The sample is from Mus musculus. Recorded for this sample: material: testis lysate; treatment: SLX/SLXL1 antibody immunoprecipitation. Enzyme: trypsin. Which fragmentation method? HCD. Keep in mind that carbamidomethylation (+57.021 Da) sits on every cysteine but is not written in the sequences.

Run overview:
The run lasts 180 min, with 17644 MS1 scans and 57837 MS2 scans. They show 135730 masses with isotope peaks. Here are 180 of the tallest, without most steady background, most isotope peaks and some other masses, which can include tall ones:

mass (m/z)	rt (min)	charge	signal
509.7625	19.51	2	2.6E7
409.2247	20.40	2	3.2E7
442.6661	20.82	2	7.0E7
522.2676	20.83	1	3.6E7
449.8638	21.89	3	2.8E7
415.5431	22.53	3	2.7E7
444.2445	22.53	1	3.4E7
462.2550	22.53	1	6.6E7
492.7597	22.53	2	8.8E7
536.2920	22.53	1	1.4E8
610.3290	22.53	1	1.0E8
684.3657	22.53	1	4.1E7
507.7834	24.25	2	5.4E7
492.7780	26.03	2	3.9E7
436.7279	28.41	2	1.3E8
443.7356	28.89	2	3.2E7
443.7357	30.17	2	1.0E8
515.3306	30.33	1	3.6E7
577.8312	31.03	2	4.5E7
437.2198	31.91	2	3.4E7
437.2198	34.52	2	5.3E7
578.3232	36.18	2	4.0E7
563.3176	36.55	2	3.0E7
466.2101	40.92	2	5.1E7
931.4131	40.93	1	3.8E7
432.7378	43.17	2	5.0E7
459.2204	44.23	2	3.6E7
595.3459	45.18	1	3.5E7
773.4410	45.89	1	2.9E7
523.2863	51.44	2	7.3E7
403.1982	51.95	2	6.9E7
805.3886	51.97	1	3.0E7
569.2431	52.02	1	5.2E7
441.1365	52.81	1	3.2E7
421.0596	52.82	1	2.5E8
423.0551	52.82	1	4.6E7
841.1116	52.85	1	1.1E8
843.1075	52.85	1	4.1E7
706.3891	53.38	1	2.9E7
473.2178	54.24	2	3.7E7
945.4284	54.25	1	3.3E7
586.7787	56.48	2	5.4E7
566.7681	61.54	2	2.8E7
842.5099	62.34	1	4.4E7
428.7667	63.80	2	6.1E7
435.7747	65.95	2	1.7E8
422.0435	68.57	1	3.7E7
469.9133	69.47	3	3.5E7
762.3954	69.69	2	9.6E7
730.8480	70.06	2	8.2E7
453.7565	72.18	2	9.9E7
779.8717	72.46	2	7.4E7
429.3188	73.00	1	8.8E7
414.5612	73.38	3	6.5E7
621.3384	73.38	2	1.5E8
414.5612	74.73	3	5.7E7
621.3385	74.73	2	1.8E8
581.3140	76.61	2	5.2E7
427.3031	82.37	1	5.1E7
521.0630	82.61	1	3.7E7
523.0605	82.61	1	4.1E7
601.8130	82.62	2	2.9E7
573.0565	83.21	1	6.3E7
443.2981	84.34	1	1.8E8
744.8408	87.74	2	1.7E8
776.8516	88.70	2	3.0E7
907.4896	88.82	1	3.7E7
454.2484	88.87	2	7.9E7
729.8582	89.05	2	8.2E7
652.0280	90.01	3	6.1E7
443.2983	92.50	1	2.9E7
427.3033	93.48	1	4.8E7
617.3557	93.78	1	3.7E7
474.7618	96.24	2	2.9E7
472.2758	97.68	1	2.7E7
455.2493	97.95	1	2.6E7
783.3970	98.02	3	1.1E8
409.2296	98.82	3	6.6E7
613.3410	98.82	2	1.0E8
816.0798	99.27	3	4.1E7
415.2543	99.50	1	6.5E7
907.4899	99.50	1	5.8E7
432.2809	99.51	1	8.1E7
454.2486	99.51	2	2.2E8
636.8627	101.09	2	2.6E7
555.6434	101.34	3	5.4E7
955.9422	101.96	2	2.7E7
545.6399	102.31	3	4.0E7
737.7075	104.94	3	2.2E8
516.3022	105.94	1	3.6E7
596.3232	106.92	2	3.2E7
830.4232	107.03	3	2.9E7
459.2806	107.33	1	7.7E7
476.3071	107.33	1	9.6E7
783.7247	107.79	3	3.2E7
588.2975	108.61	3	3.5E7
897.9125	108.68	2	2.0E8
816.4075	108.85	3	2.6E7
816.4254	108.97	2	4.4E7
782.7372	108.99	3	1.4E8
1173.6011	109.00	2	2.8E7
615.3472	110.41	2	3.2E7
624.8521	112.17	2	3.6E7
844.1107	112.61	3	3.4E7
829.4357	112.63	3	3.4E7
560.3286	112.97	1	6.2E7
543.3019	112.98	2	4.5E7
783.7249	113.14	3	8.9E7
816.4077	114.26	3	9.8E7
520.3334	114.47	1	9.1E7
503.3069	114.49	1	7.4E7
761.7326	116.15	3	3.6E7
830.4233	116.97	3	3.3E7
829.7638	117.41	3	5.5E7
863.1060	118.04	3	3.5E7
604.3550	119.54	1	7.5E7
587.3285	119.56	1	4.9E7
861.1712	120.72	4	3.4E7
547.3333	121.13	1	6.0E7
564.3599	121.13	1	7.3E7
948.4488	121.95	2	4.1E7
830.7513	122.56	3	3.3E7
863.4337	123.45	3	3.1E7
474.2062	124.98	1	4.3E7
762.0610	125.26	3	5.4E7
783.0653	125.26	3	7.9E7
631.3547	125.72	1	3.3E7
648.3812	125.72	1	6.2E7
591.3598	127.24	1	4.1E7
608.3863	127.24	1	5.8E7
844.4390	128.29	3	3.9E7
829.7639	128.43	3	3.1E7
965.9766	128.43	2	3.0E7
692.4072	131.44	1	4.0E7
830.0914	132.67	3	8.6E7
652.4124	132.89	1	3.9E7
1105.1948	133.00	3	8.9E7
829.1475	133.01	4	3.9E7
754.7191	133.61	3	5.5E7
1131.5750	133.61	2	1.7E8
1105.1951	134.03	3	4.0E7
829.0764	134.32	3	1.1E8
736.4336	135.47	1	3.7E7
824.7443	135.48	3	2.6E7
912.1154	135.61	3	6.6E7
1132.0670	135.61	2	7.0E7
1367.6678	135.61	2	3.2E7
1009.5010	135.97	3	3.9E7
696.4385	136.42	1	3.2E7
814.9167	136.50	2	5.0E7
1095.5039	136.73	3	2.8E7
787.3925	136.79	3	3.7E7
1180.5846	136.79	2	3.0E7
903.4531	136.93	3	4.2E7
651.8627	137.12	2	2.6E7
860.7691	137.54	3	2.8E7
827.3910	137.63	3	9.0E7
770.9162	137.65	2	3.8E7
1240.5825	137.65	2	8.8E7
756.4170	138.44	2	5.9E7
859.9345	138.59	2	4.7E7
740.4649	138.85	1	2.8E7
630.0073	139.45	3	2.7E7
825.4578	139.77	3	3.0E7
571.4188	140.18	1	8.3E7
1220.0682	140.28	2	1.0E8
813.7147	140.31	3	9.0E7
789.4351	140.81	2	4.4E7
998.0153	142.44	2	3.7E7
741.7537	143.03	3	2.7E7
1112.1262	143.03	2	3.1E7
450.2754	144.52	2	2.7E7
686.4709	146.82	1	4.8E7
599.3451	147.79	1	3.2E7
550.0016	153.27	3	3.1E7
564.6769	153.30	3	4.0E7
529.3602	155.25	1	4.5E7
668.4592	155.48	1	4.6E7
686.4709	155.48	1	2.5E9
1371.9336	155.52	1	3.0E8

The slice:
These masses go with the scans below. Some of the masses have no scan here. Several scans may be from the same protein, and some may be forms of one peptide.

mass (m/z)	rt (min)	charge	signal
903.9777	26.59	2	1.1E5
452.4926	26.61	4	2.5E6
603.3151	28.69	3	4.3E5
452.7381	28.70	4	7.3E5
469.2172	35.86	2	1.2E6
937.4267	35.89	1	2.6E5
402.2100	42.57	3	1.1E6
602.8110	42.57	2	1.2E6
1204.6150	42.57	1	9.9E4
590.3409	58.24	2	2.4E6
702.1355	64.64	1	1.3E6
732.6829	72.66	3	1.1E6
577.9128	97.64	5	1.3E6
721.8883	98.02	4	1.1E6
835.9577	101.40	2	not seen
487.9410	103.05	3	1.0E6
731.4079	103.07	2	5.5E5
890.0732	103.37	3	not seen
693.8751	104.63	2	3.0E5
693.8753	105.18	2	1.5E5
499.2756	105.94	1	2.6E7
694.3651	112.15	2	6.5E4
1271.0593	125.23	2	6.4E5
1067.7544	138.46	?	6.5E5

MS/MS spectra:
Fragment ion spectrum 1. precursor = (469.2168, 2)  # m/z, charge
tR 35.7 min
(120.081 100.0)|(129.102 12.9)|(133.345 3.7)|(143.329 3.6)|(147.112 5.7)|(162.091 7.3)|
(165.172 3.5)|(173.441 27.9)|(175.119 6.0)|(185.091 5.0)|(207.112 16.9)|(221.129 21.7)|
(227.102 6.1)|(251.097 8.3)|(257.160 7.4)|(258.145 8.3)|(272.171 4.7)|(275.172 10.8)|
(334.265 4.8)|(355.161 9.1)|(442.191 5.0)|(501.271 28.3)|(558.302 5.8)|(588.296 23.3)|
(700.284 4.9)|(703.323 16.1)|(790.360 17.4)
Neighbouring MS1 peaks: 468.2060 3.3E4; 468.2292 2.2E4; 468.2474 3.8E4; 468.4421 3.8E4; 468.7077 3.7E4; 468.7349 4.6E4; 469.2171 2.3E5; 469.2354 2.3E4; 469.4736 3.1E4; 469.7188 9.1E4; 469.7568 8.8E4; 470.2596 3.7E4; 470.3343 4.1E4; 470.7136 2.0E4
Assignment: FSDSPEQK
ID confidence: 0.99
Protein: Coiled-coil domain-containing protein 13 (Ccdc13, D3YV10)
Interpreted peaks:
(120.081 100.0) "imm F"|(129.102 12.9) "y1-H2O"|(133.345 3.7) "unknown"|(143.329 3.6) "unknown"|(147.112 5.7) "y1"|(162.091 7.3) "unknown"|
(165.172 3.5) "unknown"|(173.441 27.9) "unknown"|(175.119 6.0) "unknown"|(185.091 5.0) "int(SP)"|(207.112 16.9) "a2"|(221.129 21.7) "unknown"|
(227.102 6.1) "int(PE)"|(251.097 8.3) "unknown"|(257.160 7.4) "y2-H2O"|(258.145 8.3) "y2-NH3"|(272.171 4.7) "unknown"|(275.172 10.8) "y2"|
(334.265 4.8) "unknown"|(355.161 9.1) "int(PEQ)"|(442.191 5.0) "int(SPEQ)"|(501.271 28.3) "y4"|(558.302 5.8) "unknown"|(588.296 23.3) "y5"|
(700.284 4.9) "unknown"|(703.323 16.1) "y6"|(790.360 17.4) "y7"

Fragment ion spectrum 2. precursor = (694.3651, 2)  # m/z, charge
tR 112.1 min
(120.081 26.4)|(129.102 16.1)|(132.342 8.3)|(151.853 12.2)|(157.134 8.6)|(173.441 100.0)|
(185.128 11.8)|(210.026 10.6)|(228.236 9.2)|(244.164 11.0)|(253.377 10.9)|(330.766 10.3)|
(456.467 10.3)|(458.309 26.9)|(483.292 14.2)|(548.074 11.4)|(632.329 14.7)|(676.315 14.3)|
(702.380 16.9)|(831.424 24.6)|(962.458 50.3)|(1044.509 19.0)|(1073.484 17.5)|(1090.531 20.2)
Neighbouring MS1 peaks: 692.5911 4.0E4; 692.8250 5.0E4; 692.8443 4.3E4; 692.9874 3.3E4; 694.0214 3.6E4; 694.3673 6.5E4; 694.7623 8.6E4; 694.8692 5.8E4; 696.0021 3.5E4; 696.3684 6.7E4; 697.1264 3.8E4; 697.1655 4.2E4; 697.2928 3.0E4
Assignment: LAIQMEEN[Deamidated]GILR
ID confidence: 0.98
Protein: Coiled-coil domain-containing protein 13 (Ccdc13, D3YV10)
Interpreted peaks:
(120.081 26.4) "unknown"|(129.102 16.1) "unknown"|(132.342 8.3) "unknown"|(151.853 12.2) "unknown"|(157.134 8.6) "a2"|(173.441 100.0) "unknown"|
(185.128 11.8) "b2"|(210.026 10.6) "unknown"|(228.236 9.2) "unknown"|(244.164 11.0) "unknown"|(253.377 10.9) "unknown"|(330.766 10.3) "unknown"|
(456.467 10.3) "unknown"|(458.309 26.9) "y4"|(483.292 14.2) "unknown"|(548.074 11.4) "unknown"|(632.329 14.7) "unknown"|(676.315 14.3) "unknown"|
(702.380 16.9) "y6"|(831.424 24.6) "y7"|(962.458 50.3) "y8"|(1044.509 19.0) "unknown"|(1073.484 17.5) "y9-NH3"|(1090.531 20.2) "y9"

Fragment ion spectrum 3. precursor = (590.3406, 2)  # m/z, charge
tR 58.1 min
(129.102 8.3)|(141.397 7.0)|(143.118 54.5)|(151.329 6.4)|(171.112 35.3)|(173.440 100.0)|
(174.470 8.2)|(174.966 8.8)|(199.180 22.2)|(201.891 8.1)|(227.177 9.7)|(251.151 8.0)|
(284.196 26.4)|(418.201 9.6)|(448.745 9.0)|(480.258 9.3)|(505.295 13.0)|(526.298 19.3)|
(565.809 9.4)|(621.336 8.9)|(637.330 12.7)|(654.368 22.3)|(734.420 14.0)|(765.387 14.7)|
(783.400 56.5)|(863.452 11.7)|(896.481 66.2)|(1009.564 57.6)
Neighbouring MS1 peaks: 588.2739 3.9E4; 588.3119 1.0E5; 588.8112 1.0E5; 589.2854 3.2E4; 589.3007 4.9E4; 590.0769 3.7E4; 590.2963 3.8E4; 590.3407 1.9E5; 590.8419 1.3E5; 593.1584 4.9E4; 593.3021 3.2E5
Assignment: AVLLEQHLEK
ID confidence: 0.99
Protein: Coiled-coil domain-containing protein 13 (Ccdc13, D3YV10)
Interpreted peaks:
(129.102 8.3) "y1-H2O"|(141.397 7.0) "unknown"|(143.118 54.5) "a2"|(151.329 6.4) "unknown"|(171.112 35.3) "b2"|(173.440 100.0) "unknown"|
(174.470 8.2) "unknown"|(174.966 8.8) "unknown"|(199.180 22.2) "int(LL-CO)"|(201.891 8.1) "unknown"|(227.177 9.7) "int(LL)"|(251.151 8.0) "int(HL)"|
(284.196 26.4) "b3"|(418.201 9.6) "unknown"|(448.745 9.0) "y7(2+)"|(480.258 9.3) "unknown"|(505.295 13.0) "unknown"|(526.298 19.3) "y4"|
(565.809 9.4) "unknown"|(621.336 8.9) "unknown"|(637.330 12.7) "y5-NH3"|(654.368 22.3) "unknown"|(734.420 14.0) "unknown"|(765.387 14.7) "y6-H2O"|
(783.400 56.5) "y6"|(863.452 11.7) "unknown"|(896.481 66.2) "y7"|(1009.564 57.6) "y8"

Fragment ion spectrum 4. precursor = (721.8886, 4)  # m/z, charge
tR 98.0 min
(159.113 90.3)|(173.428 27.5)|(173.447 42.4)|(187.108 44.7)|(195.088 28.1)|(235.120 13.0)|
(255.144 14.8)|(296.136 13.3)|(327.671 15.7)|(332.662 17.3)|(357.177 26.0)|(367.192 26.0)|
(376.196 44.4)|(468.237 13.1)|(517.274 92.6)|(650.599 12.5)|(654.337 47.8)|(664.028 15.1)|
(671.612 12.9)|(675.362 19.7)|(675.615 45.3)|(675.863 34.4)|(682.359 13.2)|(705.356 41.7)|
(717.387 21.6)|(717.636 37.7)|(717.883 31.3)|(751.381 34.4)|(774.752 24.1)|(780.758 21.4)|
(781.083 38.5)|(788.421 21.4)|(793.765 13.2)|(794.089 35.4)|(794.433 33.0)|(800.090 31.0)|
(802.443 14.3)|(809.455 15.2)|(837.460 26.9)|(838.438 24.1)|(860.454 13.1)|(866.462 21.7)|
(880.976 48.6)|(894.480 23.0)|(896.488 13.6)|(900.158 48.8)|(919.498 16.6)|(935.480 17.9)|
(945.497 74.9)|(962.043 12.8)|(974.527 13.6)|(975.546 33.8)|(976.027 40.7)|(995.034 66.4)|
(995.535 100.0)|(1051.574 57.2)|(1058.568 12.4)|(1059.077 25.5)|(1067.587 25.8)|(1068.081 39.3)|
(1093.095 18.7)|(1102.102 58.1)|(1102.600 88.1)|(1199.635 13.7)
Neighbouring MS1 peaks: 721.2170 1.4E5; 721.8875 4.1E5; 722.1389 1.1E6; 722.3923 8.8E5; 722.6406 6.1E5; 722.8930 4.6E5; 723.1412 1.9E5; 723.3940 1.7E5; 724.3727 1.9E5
Assignment: SVTSLGHTLVESALTRPSLPSPHGTSPR
ID confidence: 0.90
Protein: Coiled-coil domain-containing protein 13 (Ccdc13, D3YV10)
Interpreted peaks:
(159.113 90.3) "a2"|(173.428 27.5) "unknown"|(173.447 42.4) "unknown"|(187.108 44.7) "b2"|(195.088 28.1) "int(GH)"|(235.120 13.0) "int(PH)"|
(255.144 14.8) "y2-NH3"|(296.136 13.3) "int(GHT)"|(327.671 15.7) "y6(2+)"|(332.662 17.3) "unknown"|(357.177 26.0) "b4-H2O"|(367.192 26.0) "y7-H2O(2+)"|
(376.196 44.4) "y7(2+)"|(468.237 13.1) "y9(2+)"|(517.274 92.6) "y5"|(650.599 12.5) "unknown"|(654.337 47.8) "y6"|(664.028 15.1) "unknown"|
(671.612 12.9) "unknown"|(675.362 19.7) "y26(4+)"|(675.615 45.3) "y26(4+) M+1"|(675.863 34.4) "y26(4+) M+2"|(682.359 13.2) "b7"|(705.356 41.7) "unknown"|
(717.387 21.6) "precursor-H2O(4+)"|(717.636 37.7) "precursor-NH3(4+)"|(717.883 31.3) "precursor-NH3(4+) M+1"|(751.381 34.4) "y7"|(774.752 24.1) "unknown"|(780.758 21.4) "y22(3+)"|
(781.083 38.5) "unknown"|(788.421 21.4) "unknown"|(793.765 13.2) "unknown"|(794.089 35.4) "unknown"|(794.433 33.0) "unknown"|(800.090 31.0) "unknown"|
(802.443 14.3) "unknown"|(809.455 15.2) "unknown"|(837.460 26.9) "y16(2+)"|(838.438 24.1) "unknown"|(860.454 13.1) "unknown"|(866.462 21.7) "y25(3+)"|
(880.976 48.6) "y17(2+)"|(894.480 23.0) "unknown"|(896.488 13.6) "b9"|(900.158 48.8) "y26(3+)"|(919.498 16.6) "unknown"|(935.480 17.9) "y9"|
(945.497 74.9) "y18(2+)"|(962.043 12.8) "unknown"|(974.527 13.6) "unknown"|(975.546 33.8) "b19(2+)"|(976.027 40.7) "unknown"|(995.034 66.4) "y19(2+)"|
(995.535 100.0) "b10"|(1051.574 57.2) "y20(2+)"|(1058.568 12.4) "b21-H2O(2+)"|(1059.077 25.5) "b21-NH3(2+)"|(1067.587 25.8) "b21(2+)"|(1068.081 39.3) "b21(2+) M+1"|
(1093.095 18.7) "y21-H2O(2+)"|(1102.102 58.1) "y21(2+)"|(1102.600 88.1) "y21(2+) M+1"|(1199.635 13.7) "unknown"

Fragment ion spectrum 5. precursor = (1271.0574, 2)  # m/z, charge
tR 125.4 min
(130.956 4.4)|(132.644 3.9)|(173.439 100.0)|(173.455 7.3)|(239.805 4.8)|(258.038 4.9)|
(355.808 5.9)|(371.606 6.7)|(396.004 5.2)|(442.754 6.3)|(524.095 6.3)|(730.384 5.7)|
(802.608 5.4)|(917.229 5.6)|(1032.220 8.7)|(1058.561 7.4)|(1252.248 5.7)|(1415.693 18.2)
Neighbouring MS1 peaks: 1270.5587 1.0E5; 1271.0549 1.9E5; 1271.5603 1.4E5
Assignment: DSSSTQLCDMPMESQIQELNAR with an M+1 precursor
ID confidence: 0.60
Alternatives: something unlisted (prob. 0.40)
Protein: Coiled-coil domain-containing protein 13 (Ccdc13, D3YV10), if the peptide is right
Interpreted peaks:
(130.956 4.4) "unknown"|(132.644 3.9) "unknown"|(173.439 100.0) "unknown"|(173.455 7.3) "unknown"|(239.805 4.8) "unknown"|(258.038 4.9) "unknown"|
(355.808 5.9) "unknown"|(371.606 6.7) "unknown"|(396.004 5.2) "unknown"|(442.754 6.3) "unknown"|(524.095 6.3) "unknown"|(730.384 5.7) "y6"|
(802.608 5.4) "unknown"|(917.229 5.6) "unknown"|(1032.220 8.7) "unknown"|(1058.561 7.4) "y9"|(1252.248 5.7) "unknown"|(1415.693 18.2) "y12"

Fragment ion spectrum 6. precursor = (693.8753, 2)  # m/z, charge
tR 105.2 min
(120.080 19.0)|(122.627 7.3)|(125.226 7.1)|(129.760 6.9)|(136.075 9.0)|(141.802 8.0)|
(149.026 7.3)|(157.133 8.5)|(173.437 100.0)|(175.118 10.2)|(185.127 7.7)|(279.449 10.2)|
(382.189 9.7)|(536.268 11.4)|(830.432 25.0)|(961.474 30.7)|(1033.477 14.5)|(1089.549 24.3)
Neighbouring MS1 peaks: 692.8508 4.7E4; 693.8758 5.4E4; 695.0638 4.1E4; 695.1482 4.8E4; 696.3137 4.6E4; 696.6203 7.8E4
Against scan 2, this peptide measures about 0.98 Da lighter. Shared peaks include scan 2's b2. Shifted by that mass: that scan's y7 to 830.432, y8 to 961.474.
Assignment: LAIQMEENGILR
ID confidence: 0.90
Protein: Coiled-coil domain-containing protein 13 (Ccdc13, D3YV10)
Interpreted peaks:
(120.080 19.0) "unknown"|(122.627 7.3) "unknown"|(125.226 7.1) "unknown"|(129.760 6.9) "unknown"|(136.075 9.0) "unknown"|(141.802 8.0) "unknown"|
(149.026 7.3) "unknown"|(157.133 8.5) "a2"|(173.437 100.0) "unknown"|(175.118 10.2) "y1"|(185.127 7.7) "b2"|(279.449 10.2) "unknown"|
(382.189 9.7) "unknown"|(536.268 11.4) "y9-H2O(2+)"|(830.432 25.0) "y7"|(961.474 30.7) "y8"|(1033.477 14.5) "unknown"|(1089.549 24.3) "unknown"

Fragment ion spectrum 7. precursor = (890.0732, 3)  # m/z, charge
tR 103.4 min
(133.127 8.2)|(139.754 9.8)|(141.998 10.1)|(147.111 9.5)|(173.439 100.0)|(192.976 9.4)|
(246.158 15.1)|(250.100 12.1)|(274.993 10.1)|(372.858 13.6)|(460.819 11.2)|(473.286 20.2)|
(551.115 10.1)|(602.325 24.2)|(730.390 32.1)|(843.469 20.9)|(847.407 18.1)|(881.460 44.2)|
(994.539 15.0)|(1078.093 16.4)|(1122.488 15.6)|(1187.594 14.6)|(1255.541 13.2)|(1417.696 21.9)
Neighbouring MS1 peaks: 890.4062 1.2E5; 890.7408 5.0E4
Assignment: KDSSSTQLCDMPMESQIQELNAR
ID confidence: 0.90
Protein: Coiled-coil domain-containing protein 13 (Ccdc13, D3YV10)
Interpreted peaks:
(133.127 8.2) "unknown"|(139.754 9.8) "unknown"|(141.998 10.1) "unknown"|(147.111 9.5) "unknown"|(173.439 100.0) "unknown"|(192.976 9.4) "unknown"|
(246.158 15.1) "y2"|(250.100 12.1) "unknown"|(274.993 10.1) "unknown"|(372.858 13.6) "unknown"|(460.819 11.2) "unknown"|(473.286 20.2) "y4"|
(551.115 10.1) "unknown"|(602.325 24.2) "y5"|(730.390 32.1) "y6"|(843.469 20.9) "y7"|(847.407 18.1) "b8"|(881.460 44.2) "unknown"|
(994.539 15.0) "unknown"|(1078.093 16.4) "unknown"|(1122.488 15.6) "b10"|(1187.594 14.6) "y10"|(1255.541 13.2) "unknown"|(1417.696 21.9) "unknown"

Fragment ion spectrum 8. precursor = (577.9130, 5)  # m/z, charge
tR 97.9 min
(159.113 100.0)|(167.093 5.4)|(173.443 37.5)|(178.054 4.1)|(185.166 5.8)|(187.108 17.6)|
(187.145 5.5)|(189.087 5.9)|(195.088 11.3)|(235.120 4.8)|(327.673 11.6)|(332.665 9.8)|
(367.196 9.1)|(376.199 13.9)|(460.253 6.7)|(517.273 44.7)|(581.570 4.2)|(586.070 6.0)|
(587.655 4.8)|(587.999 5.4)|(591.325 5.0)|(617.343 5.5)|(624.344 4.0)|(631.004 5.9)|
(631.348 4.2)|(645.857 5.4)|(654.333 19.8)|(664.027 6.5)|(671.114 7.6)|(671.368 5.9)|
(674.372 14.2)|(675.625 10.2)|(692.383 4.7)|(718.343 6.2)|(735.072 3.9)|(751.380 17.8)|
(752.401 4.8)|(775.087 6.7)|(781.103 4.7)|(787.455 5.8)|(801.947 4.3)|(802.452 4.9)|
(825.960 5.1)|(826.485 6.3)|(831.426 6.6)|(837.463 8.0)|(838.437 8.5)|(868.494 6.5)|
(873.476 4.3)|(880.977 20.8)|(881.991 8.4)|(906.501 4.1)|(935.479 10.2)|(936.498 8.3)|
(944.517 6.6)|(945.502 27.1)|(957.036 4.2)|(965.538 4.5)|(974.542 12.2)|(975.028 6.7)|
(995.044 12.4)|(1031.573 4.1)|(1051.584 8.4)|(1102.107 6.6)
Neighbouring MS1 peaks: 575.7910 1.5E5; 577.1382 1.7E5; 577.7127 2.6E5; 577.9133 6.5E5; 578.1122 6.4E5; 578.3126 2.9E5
Assignment: SVTSLGHTLVESALTRPSLPSPHGTSPR with an M+1 precursor
ID confidence: 0.90
Protein: Coiled-coil domain-containing protein 13 (Ccdc13, D3YV10)
Interpreted peaks:
(159.113 100.0) "a2"|(167.093 5.4) "int(GH-CO)"|(173.443 37.5) "unknown"|(178.054 4.1) "unknown"|(185.166 5.8) "unknown"|(187.108 17.6) "b2"|
(187.145 5.5) "unknown"|(189.087 5.9) "int(TS)"|(195.088 11.3) "int(GH)"|(235.120 4.8) "int(PH)"|(327.673 11.6) "y6(2+)"|(332.665 9.8) "unknown"|
(367.196 9.1) "y7-H2O(2+)"|(376.199 13.9) "y7(2+)"|(460.253 6.7) "y4"|(517.273 44.7) "y5"|(581.570 4.2) "unknown"|(586.070 6.0) "unknown"|
(587.655 4.8) "y17(3+)"|(587.999 5.4) "unknown"|(591.325 5.0) "unknown"|(617.343 5.5) "unknown"|(624.344 4.0) "unknown"|(631.004 5.9) "unknown"|
(631.348 4.2) "unknown"|(645.857 5.4) "unknown"|(654.333 19.8) "y6"|(664.027 6.5) "unknown"|(671.114 7.6) "unknown"|(671.368 5.9) "unknown"|
(674.372 14.2) "unknown"|(675.625 10.2) "unknown"|(692.383 4.7) "unknown"|(718.343 6.2) "unknown"|(735.072 3.9) "y21(3+)"|(751.380 17.8) "y7"|
(752.401 4.8) "unknown"|(775.087 6.7) "unknown"|(781.103 4.7) "unknown"|(787.455 5.8) "unknown"|(801.947 4.3) "y15(2+)"|(802.452 4.9) "y15(2+) M+1"|
(825.960 5.1) "unknown"|(826.485 6.3) "unknown"|(831.426 6.6) "unknown"|(837.463 8.0) "y16(2+)"|(838.437 8.5) "y8"|(868.494 6.5) "unknown"|
(873.476 4.3) "unknown"|(880.977 20.8) "y17(2+)"|(881.991 8.4) "unknown"|(906.501 4.1) "unknown"|(935.479 10.2) "y9"|(936.498 8.3) "y18-H2O(2+)"|
(944.517 6.6) "unknown"|(945.502 27.1) "y18(2+)"|(957.036 4.2) "unknown"|(965.538 4.5) "unknown"|(974.542 12.2) "unknown"|(975.028 6.7) "unknown"|
(995.044 12.4) "y19(2+)"|(1031.573 4.1) "unknown"|(1051.584 8.4) "y20(2+)"|(1102.107 6.6) "y21(2+)"

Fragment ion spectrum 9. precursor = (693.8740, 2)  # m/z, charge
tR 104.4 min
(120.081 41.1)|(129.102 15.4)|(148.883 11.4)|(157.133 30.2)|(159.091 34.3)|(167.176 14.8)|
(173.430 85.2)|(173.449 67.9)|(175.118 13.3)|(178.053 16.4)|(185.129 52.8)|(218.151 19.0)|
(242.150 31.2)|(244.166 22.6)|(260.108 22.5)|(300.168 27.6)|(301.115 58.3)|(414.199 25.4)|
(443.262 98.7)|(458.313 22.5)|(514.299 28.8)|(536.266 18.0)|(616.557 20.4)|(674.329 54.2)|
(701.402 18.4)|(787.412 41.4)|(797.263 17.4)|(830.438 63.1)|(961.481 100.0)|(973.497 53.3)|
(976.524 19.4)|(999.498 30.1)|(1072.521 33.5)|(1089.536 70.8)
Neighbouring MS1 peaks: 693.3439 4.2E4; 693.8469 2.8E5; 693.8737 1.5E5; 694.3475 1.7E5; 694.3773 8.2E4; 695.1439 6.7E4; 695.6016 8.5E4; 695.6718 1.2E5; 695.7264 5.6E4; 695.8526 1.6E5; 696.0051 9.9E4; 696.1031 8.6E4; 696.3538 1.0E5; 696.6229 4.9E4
Same precursor as scan 6. Shared peaks include that scan's b2, y1, y7 and y8.
Assignment: LAIQMEENGILR
ID confidence: 0.99
Protein: Coiled-coil domain-containing protein 13 (Ccdc13, D3YV10)
Interpreted peaks:
(120.081 41.1) "unknown"|(129.102 15.4) "unknown"|(148.883 11.4) "unknown"|(157.133 30.2) "a2"|(159.091 34.3) "unknown"|(167.176 14.8) "unknown"|
(173.430 85.2) "unknown"|(173.449 67.9) "unknown"|(175.118 13.3) "y1"|(178.053 16.4) "unknown"|(185.129 52.8) "b2"|(218.151 19.0) "unknown"|
(242.150 31.2) "unknown"|(244.166 22.6) "unknown"|(260.108 22.5) "unknown"|(300.168 27.6) "unknown"|(301.115 58.3) "unknown"|(414.199 25.4) "unknown"|
(443.262 98.7) "unknown"|(458.313 22.5) "y4"|(514.299 28.8) "unknown"|(536.266 18.0) "y9-H2O(2+)"|(616.557 20.4) "unknown"|(674.329 54.2) "unknown"|
(701.402 18.4) "y6"|(787.412 41.4) "unknown"|(797.263 17.4) "unknown"|(830.438 63.1) "y7"|(961.481 100.0) "y8"|(973.497 53.3) "unknown"|
(976.524 19.4) "unknown"|(999.498 30.1) "unknown"|(1072.521 33.5) "y9-NH3"|(1089.536 70.8) "y9"
Likely also present: DGQLWLCAPQAK, 2+, precursor 693.85. Ions: y2 218.151, b3 301.115, b4 414.199, y4 443.262, y5 514.299, y6 674.329, y7 787.412, y8 973.497

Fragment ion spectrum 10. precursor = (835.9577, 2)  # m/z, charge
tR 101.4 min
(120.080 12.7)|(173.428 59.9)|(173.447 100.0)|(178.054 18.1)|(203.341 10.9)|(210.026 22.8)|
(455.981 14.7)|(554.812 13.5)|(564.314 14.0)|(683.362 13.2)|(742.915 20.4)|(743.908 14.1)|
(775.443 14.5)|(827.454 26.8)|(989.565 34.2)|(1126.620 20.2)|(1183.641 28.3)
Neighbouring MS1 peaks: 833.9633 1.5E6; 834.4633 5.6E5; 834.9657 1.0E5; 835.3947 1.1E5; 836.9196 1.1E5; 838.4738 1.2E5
Assignment: SVTSLGHTLVESALTR
ID confidence: 0.90
Protein: Coiled-coil domain-containing protein 13 (Ccdc13, D3YV10)
Interpreted peaks:
(120.080 12.7) "unknown"|(173.428 59.9) "unknown"|(173.447 100.0) "unknown"|(178.054 18.1) "unknown"|(203.341 10.9) "unknown"|(210.026 22.8) "unknown"|
(455.981 14.7) "unknown"|(554.812 13.5) "y10-H2O(2+)"|(564.314 14.0) "unknown"|(683.362 13.2) "unknown"|(742.915 20.4) "y14(2+)"|(743.908 14.1) "unknown"|
(775.443 14.5) "y7"|(827.454 26.8) "precursor-NH3(2+)"|(989.565 34.2) "y9"|(1126.620 20.2) "y10"|(1183.641 28.3) "y11"

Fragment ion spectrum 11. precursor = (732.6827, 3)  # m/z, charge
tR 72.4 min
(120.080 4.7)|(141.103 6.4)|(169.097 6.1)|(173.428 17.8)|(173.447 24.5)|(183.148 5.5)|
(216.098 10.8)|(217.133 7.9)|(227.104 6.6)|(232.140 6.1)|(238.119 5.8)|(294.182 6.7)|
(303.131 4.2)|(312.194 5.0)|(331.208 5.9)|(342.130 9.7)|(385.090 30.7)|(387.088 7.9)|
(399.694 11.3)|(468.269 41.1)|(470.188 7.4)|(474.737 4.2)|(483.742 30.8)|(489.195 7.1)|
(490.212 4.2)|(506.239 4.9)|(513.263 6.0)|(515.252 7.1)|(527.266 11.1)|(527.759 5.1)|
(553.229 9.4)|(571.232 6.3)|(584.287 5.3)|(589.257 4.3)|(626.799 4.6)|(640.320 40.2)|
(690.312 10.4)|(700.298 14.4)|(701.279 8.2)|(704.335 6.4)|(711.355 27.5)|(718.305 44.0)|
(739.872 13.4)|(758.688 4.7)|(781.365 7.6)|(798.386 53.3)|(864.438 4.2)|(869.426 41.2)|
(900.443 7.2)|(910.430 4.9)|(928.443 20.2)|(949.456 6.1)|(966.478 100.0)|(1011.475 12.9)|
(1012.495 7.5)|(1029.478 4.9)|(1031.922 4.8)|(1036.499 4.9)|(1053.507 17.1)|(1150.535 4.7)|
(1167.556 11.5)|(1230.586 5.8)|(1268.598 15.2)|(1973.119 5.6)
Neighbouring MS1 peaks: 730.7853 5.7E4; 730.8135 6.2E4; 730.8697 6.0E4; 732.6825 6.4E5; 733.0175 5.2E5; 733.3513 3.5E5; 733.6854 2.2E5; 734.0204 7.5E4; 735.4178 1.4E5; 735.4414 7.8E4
Assignment: FPEDQTPITNSPASAGDHVGR
ID confidence: 0.98
Protein: Coiled-coil domain-containing protein 13 (Ccdc13, D3YV10)
Interpreted peaks:
(120.080 4.7) "imm F"|(141.103 6.4) "int(PA-CO)"|(169.097 6.1) "int(PA)"|(173.428 17.8) "unknown"|(173.447 24.5) "unknown"|(183.148 5.5) "unknown"|
(216.098 10.8) "int(TN)"|(217.133 7.9) "a2"|(227.104 6.6) "int(PE)"|(232.140 6.1) "y2"|(238.119 5.8) "unknown"|(294.182 6.7) "int(TPI-H2O)"|
(303.131 4.2) "int(TNS)"|(312.194 5.0) "int(TPI)"|(331.208 5.9) "y3"|(342.130 9.7) "int(PED)"|(385.090 30.7) "unknown"|(387.088 7.9) "unknown"|
(399.694 11.3) "y8(2+)"|(468.269 41.1) "y4"|(470.188 7.4) "int(PEDQ)"|(474.737 4.2) "y10-H2O(2+)"|(483.742 30.8) "y10(2+)"|(489.195 7.1) "b4"|
(490.212 4.2) "unknown"|(506.239 4.9) "unknown"|(513.263 6.0) "unknown"|(515.252 7.1) "unknown"|(527.266 11.1) "y11(2+)"|(527.759 5.1) "unknown"|
(553.229 9.4) "unknown"|(571.232 6.3) "unknown"|(584.287 5.3) "y12(2+)"|(589.257 4.3) "unknown"|(626.799 4.6) "unknown"|(640.320 40.2) "y6"|
(690.312 10.4) "a6"|(700.298 14.4) "b6-H2O"|(701.279 8.2) "b6-NH3"|(704.335 6.4) "unknown"|(711.355 27.5) "y7"|(718.305 44.0) "b6"|
(739.872 13.4) "y15(2+)"|(758.688 4.7) "unknown"|(781.365 7.6) "y8-NH3"|(798.386 53.3) "y8"|(864.438 4.2) "unknown"|(869.426 41.2) "y9"|
(900.443 7.2) "a8"|(910.430 4.9) "b8-H2O"|(928.443 20.2) "b8"|(949.456 6.1) "y10-NH3"|(966.478 100.0) "y10"|(1011.475 12.9) "b20(2+)"|
(1012.495 7.5) "unknown"|(1029.478 4.9) "b9"|(1031.922 4.8) "unknown"|(1036.499 4.9) "y11-NH3"|(1053.507 17.1) "y11"|(1150.535 4.7) "y12-NH3"|
(1167.556 11.5) "y12"|(1230.586 5.8) "unknown"|(1268.598 15.2) "y13"|(1973.119 5.6) "unknown"

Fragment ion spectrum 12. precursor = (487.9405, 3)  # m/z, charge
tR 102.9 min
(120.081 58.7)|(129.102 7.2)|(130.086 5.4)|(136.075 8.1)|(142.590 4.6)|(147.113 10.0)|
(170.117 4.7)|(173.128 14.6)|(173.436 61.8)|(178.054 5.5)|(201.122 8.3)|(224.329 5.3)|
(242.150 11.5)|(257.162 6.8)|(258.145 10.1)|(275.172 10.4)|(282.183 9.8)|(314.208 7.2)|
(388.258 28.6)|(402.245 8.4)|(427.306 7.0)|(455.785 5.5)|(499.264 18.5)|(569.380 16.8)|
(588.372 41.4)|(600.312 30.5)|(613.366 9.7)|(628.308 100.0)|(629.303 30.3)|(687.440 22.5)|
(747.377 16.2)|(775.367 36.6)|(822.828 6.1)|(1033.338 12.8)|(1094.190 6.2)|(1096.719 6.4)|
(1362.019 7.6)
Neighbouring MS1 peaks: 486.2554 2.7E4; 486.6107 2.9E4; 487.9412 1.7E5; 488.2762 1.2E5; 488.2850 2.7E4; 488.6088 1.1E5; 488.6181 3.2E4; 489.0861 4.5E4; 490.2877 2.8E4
Assignment: DRLNEFVTVLQK
ID confidence: 0.99
Protein: Coiled-coil domain-containing protein 13 (Ccdc13, D3YV10)
Interpreted peaks:
(120.081 58.7) "imm F"|(129.102 7.2) "y1-H2O"|(130.086 5.4) "y1-NH3"|(136.075 8.1) "unknown"|(142.590 4.6) "unknown"|(147.113 10.0) "y1"|
(170.117 4.7) "unknown"|(173.128 14.6) "int(VT-CO)"|(173.436 61.8) "unknown"|(178.054 5.5) "unknown"|(201.122 8.3) "int(VT)"|(224.329 5.3) "unknown"|
(242.150 11.5) "int(LQ)"|(257.162 6.8) "y2-H2O"|(258.145 10.1) "y2-NH3"|(275.172 10.4) "y2"|(282.183 9.8) "unknown"|(314.208 7.2) "int(TVL)"|
(388.258 28.6) "y3"|(402.245 8.4) "unknown"|(427.306 7.0) "unknown"|(455.785 5.5) "unknown"|(499.264 18.5) "b4"|(569.380 16.8) "unknown"|
(588.372 41.4) "y5"|(600.312 30.5) "a5"|(613.366 9.7) "unknown"|(628.308 100.0) "b5"|(629.303 30.3) "unknown"|(687.440 22.5) "y6"|
(747.377 16.2) "a6"|(775.367 36.6) "b6"|(822.828 6.1) "unknown"|(1033.338 12.8) "unknown"|(1094.190 6.2) "unknown"|(1096.719 6.4) "unknown"|
(1362.019 7.6) "unknown"

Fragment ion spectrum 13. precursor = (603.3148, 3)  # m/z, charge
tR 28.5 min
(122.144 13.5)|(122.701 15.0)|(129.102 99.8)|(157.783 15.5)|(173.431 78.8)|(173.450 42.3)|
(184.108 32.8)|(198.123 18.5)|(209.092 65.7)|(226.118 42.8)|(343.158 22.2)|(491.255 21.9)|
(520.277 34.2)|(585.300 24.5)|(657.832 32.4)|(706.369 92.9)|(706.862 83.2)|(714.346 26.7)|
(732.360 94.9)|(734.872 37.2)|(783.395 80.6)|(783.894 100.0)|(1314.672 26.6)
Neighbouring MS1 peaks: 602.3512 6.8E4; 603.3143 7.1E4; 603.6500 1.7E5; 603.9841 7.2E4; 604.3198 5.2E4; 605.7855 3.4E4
Assignment: NKPGPPAANTKPN[Deamidated]SAGSAK
ID confidence: 0.85
Alternatives: something unlisted (prob. 0.15)
Protein: Coiled-coil domain-containing protein 13 (Ccdc13, D3YV10)
Interpreted peaks:
(122.144 13.5) "unknown"|(122.701 15.0) "unknown"|(129.102 99.8) "y1-H2O"|(157.783 15.5) "unknown"|(173.431 78.8) "unknown"|(173.450 42.3) "unknown"|
(184.108 32.8) "unknown"|(198.123 18.5) "unknown"|(209.092 65.7) "unknown"|(226.118 42.8) "b2-NH3"|(343.158 22.2) "unknown"|(491.255 21.9) "unknown"|
(520.277 34.2) "y6"|(585.300 24.5) "unknown"|(657.832 32.4) "y14(2+)"|(706.369 92.9) "y15(2+)"|(706.862 83.2) "unknown"|(714.346 26.7) "y8-H2O"|
(732.360 94.9) "y8"|(734.872 37.2) "y16(2+)"|(783.395 80.6) "y17(2+)"|(783.894 100.0) "y17(2+) M+1"|(1314.672 26.6) "y14"

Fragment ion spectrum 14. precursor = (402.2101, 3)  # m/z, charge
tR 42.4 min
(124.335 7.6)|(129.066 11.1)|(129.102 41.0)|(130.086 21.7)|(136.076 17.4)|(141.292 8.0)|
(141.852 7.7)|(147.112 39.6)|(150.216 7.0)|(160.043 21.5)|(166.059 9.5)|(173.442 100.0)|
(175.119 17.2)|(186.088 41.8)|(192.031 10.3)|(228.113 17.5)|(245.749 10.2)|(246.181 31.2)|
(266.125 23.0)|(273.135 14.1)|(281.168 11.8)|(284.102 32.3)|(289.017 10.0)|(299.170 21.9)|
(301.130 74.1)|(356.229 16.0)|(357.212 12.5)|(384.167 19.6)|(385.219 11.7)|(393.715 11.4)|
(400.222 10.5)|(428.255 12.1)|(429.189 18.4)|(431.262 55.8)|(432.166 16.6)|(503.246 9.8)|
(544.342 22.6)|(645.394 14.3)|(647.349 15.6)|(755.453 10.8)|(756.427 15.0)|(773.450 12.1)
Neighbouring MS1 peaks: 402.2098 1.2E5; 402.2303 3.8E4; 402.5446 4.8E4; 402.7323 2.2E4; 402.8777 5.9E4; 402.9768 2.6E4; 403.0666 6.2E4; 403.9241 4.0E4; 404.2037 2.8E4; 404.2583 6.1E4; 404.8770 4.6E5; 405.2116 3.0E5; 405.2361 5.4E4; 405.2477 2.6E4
Assignment: MYHQTLGQVK
ID confidence: 0.99
Protein: Coiled-coil domain-containing protein 13 (Ccdc13, D3YV10)
Interpreted peaks:
(124.335 7.6) "unknown"|(129.066 11.1) "unknown"|(129.102 41.0) "y1-H2O"|(130.086 21.7) "y1-NH3"|(136.076 17.4) "imm Y"|(141.292 8.0) "unknown"|
(141.852 7.7) "unknown"|(147.112 39.6) "y1"|(150.216 7.0) "unknown"|(160.043 21.5) "unknown"|(166.059 9.5) "unknown"|(173.442 100.0) "unknown"|
(175.119 17.2) "unknown"|(186.088 41.8) "unknown"|(192.031 10.3) "unknown"|(228.113 17.5) "unknown"|(245.749 10.2) "unknown"|(246.181 31.2) "y2"|
(266.125 23.0) "unknown"|(273.135 14.1) "unknown"|(281.168 11.8) "unknown"|(284.102 32.3) "unknown"|(289.017 10.0) "unknown"|(299.170 21.9) "int(LGQ)"|
(301.130 74.1) "unknown"|(356.229 16.0) "y3-H2O"|(357.212 12.5) "y3-NH3"|(384.167 19.6) "unknown"|(385.219 11.7) "unknown"|(393.715 11.4) "unknown"|
(400.222 10.5) "unknown"|(428.255 12.1) "unknown"|(429.189 18.4) "int(YHQ)"|(431.262 55.8) "y4"|(432.166 16.6) "b3"|(503.246 9.8) "unknown"|
(544.342 22.6) "y5"|(645.394 14.3) "y6"|(647.349 15.6) "unknown"|(755.453 10.8) "y7-H2O"|(756.427 15.0) "y7-NH3"|(773.450 12.1) "y7"

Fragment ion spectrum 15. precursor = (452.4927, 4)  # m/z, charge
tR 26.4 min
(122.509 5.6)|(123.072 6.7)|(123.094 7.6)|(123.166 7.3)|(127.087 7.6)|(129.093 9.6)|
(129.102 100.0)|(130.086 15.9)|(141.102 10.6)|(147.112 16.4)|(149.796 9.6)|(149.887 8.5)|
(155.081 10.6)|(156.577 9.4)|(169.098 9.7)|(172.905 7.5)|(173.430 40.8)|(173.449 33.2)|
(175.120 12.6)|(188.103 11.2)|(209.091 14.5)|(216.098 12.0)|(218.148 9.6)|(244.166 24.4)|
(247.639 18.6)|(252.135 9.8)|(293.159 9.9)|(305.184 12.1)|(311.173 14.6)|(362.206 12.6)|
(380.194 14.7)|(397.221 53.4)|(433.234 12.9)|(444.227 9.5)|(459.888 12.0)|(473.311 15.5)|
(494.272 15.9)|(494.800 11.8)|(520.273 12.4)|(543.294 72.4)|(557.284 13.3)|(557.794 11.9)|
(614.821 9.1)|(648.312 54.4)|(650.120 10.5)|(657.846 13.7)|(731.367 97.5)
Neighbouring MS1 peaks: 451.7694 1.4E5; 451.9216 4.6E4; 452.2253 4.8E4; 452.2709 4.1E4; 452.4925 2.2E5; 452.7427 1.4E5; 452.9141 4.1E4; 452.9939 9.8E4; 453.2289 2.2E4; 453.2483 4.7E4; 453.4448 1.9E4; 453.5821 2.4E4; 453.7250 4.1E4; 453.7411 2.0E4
Assignment: NKPGPPAANTKPNSAGSAK
ID confidence: 0.99
Protein: Coiled-coil domain-containing protein 13 (Ccdc13, D3YV10)
Interpreted peaks:
(122.509 5.6) "unknown"|(123.072 6.7) "unknown"|(123.094 7.6) "unknown"|(123.166 7.3) "unknown"|(127.087 7.6) "unknown"|(129.093 9.6) "unknown"|
(129.102 100.0) "y1-H2O"|(130.086 15.9) "y1-NH3"|(141.102 10.6) "unknown"|(147.112 16.4) "y1"|(149.796 9.6) "unknown"|(149.887 8.5) "unknown"|
(155.081 10.6) "unknown"|(156.577 9.4) "unknown"|(169.098 9.7) "unknown"|(172.905 7.5) "unknown"|(173.430 40.8) "unknown"|(173.449 33.2) "unknown"|
(175.120 12.6) "unknown"|(188.103 11.2) "unknown"|(209.091 14.5) "unknown"|(216.098 12.0) "int(SAG)"|(218.148 9.6) "y2"|(244.166 24.4) "unknown"|
(247.639 18.6) "b5(2+)"|(252.135 9.8) "int(PGP)"|(293.159 9.9) "unknown"|(305.184 12.1) "y3"|(311.173 14.6) "unknown"|(362.206 12.6) "y4"|
(380.194 14.7) "b4-NH3"|(397.221 53.4) "b4"|(433.234 12.9) "y5"|(444.227 9.5) "unknown"|(459.888 12.0) "unknown"|(473.311 15.5) "unknown"|
(494.272 15.9) "b5"|(494.800 11.8) "unknown"|(520.273 12.4) "y6"|(543.294 72.4) "unknown"|(557.284 13.3) "unknown"|(557.794 11.9) "unknown"|
(614.821 9.1) "unknown"|(648.312 54.4) "unknown"|(650.120 10.5) "unknown"|(657.846 13.7) "unknown"|(731.367 97.5) "y8"

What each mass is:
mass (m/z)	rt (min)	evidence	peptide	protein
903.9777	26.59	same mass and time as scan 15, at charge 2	NKPGPPAANTKPNSAGSAK	Ccdc13
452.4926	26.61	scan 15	NKPGPPAANTKPNSAGSAK	Ccdc13
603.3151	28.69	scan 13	NKPGPPAANTKPN[Deamidated]SAGSAK	Ccdc13
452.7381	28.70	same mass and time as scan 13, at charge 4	NKPGPPAANTKPN[Deamidated]SAGSAK	Ccdc13
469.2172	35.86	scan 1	FSDSPEQK	Ccdc13
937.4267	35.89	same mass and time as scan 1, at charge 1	FSDSPEQK	Ccdc13
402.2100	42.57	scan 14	MYHQTLGQVK	Ccdc13
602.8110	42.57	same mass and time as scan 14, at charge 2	MYHQTLGQVK	Ccdc13
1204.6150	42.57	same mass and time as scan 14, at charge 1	MYHQTLGQVK	Ccdc13
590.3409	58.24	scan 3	AVLLEQHLEK	Ccdc13
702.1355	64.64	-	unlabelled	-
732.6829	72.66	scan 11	FPEDQTPITNSPASAGDHVGR	Ccdc13
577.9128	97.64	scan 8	SVTSLGHTLVESALTRPSLPSPHGTSPR with an M+1 precursor	Ccdc13
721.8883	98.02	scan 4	SVTSLGHTLVESALTRPSLPSPHGTSPR	Ccdc13
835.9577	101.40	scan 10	SVTSLGHTLVESALTR	Ccdc13
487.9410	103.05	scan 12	DRLNEFVTVLQK	Ccdc13
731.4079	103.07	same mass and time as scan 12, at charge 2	DRLNEFVTVLQK	Ccdc13
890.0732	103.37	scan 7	KDSSSTQLCDMPMESQIQELNAR	Ccdc13
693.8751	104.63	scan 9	LAIQMEENGILR	Ccdc13
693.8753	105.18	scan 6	LAIQMEENGILR	Ccdc13
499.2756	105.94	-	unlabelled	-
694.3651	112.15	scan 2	LAIQMEEN[Deamidated]GILR	Ccdc13
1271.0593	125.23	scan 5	DSSSTQLCDMPMESQIQELNAR with an M+1 precursor (uncertain)	Ccdc13, if the peptide is right
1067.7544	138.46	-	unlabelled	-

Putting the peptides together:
- Scans 1, 2, 3, 4, 6, 7, 8, 9, 10, 11, 12, 13, 14 and 15: 10 peptides of Coiled-coil domain-containing protein 13 (Ccdc13, D3YV10). These scans cover residues 475-495, 501-536, 557-568, 591-600, 616-669 and 685-694 of its 709 residues. Scan 5 may belong here too.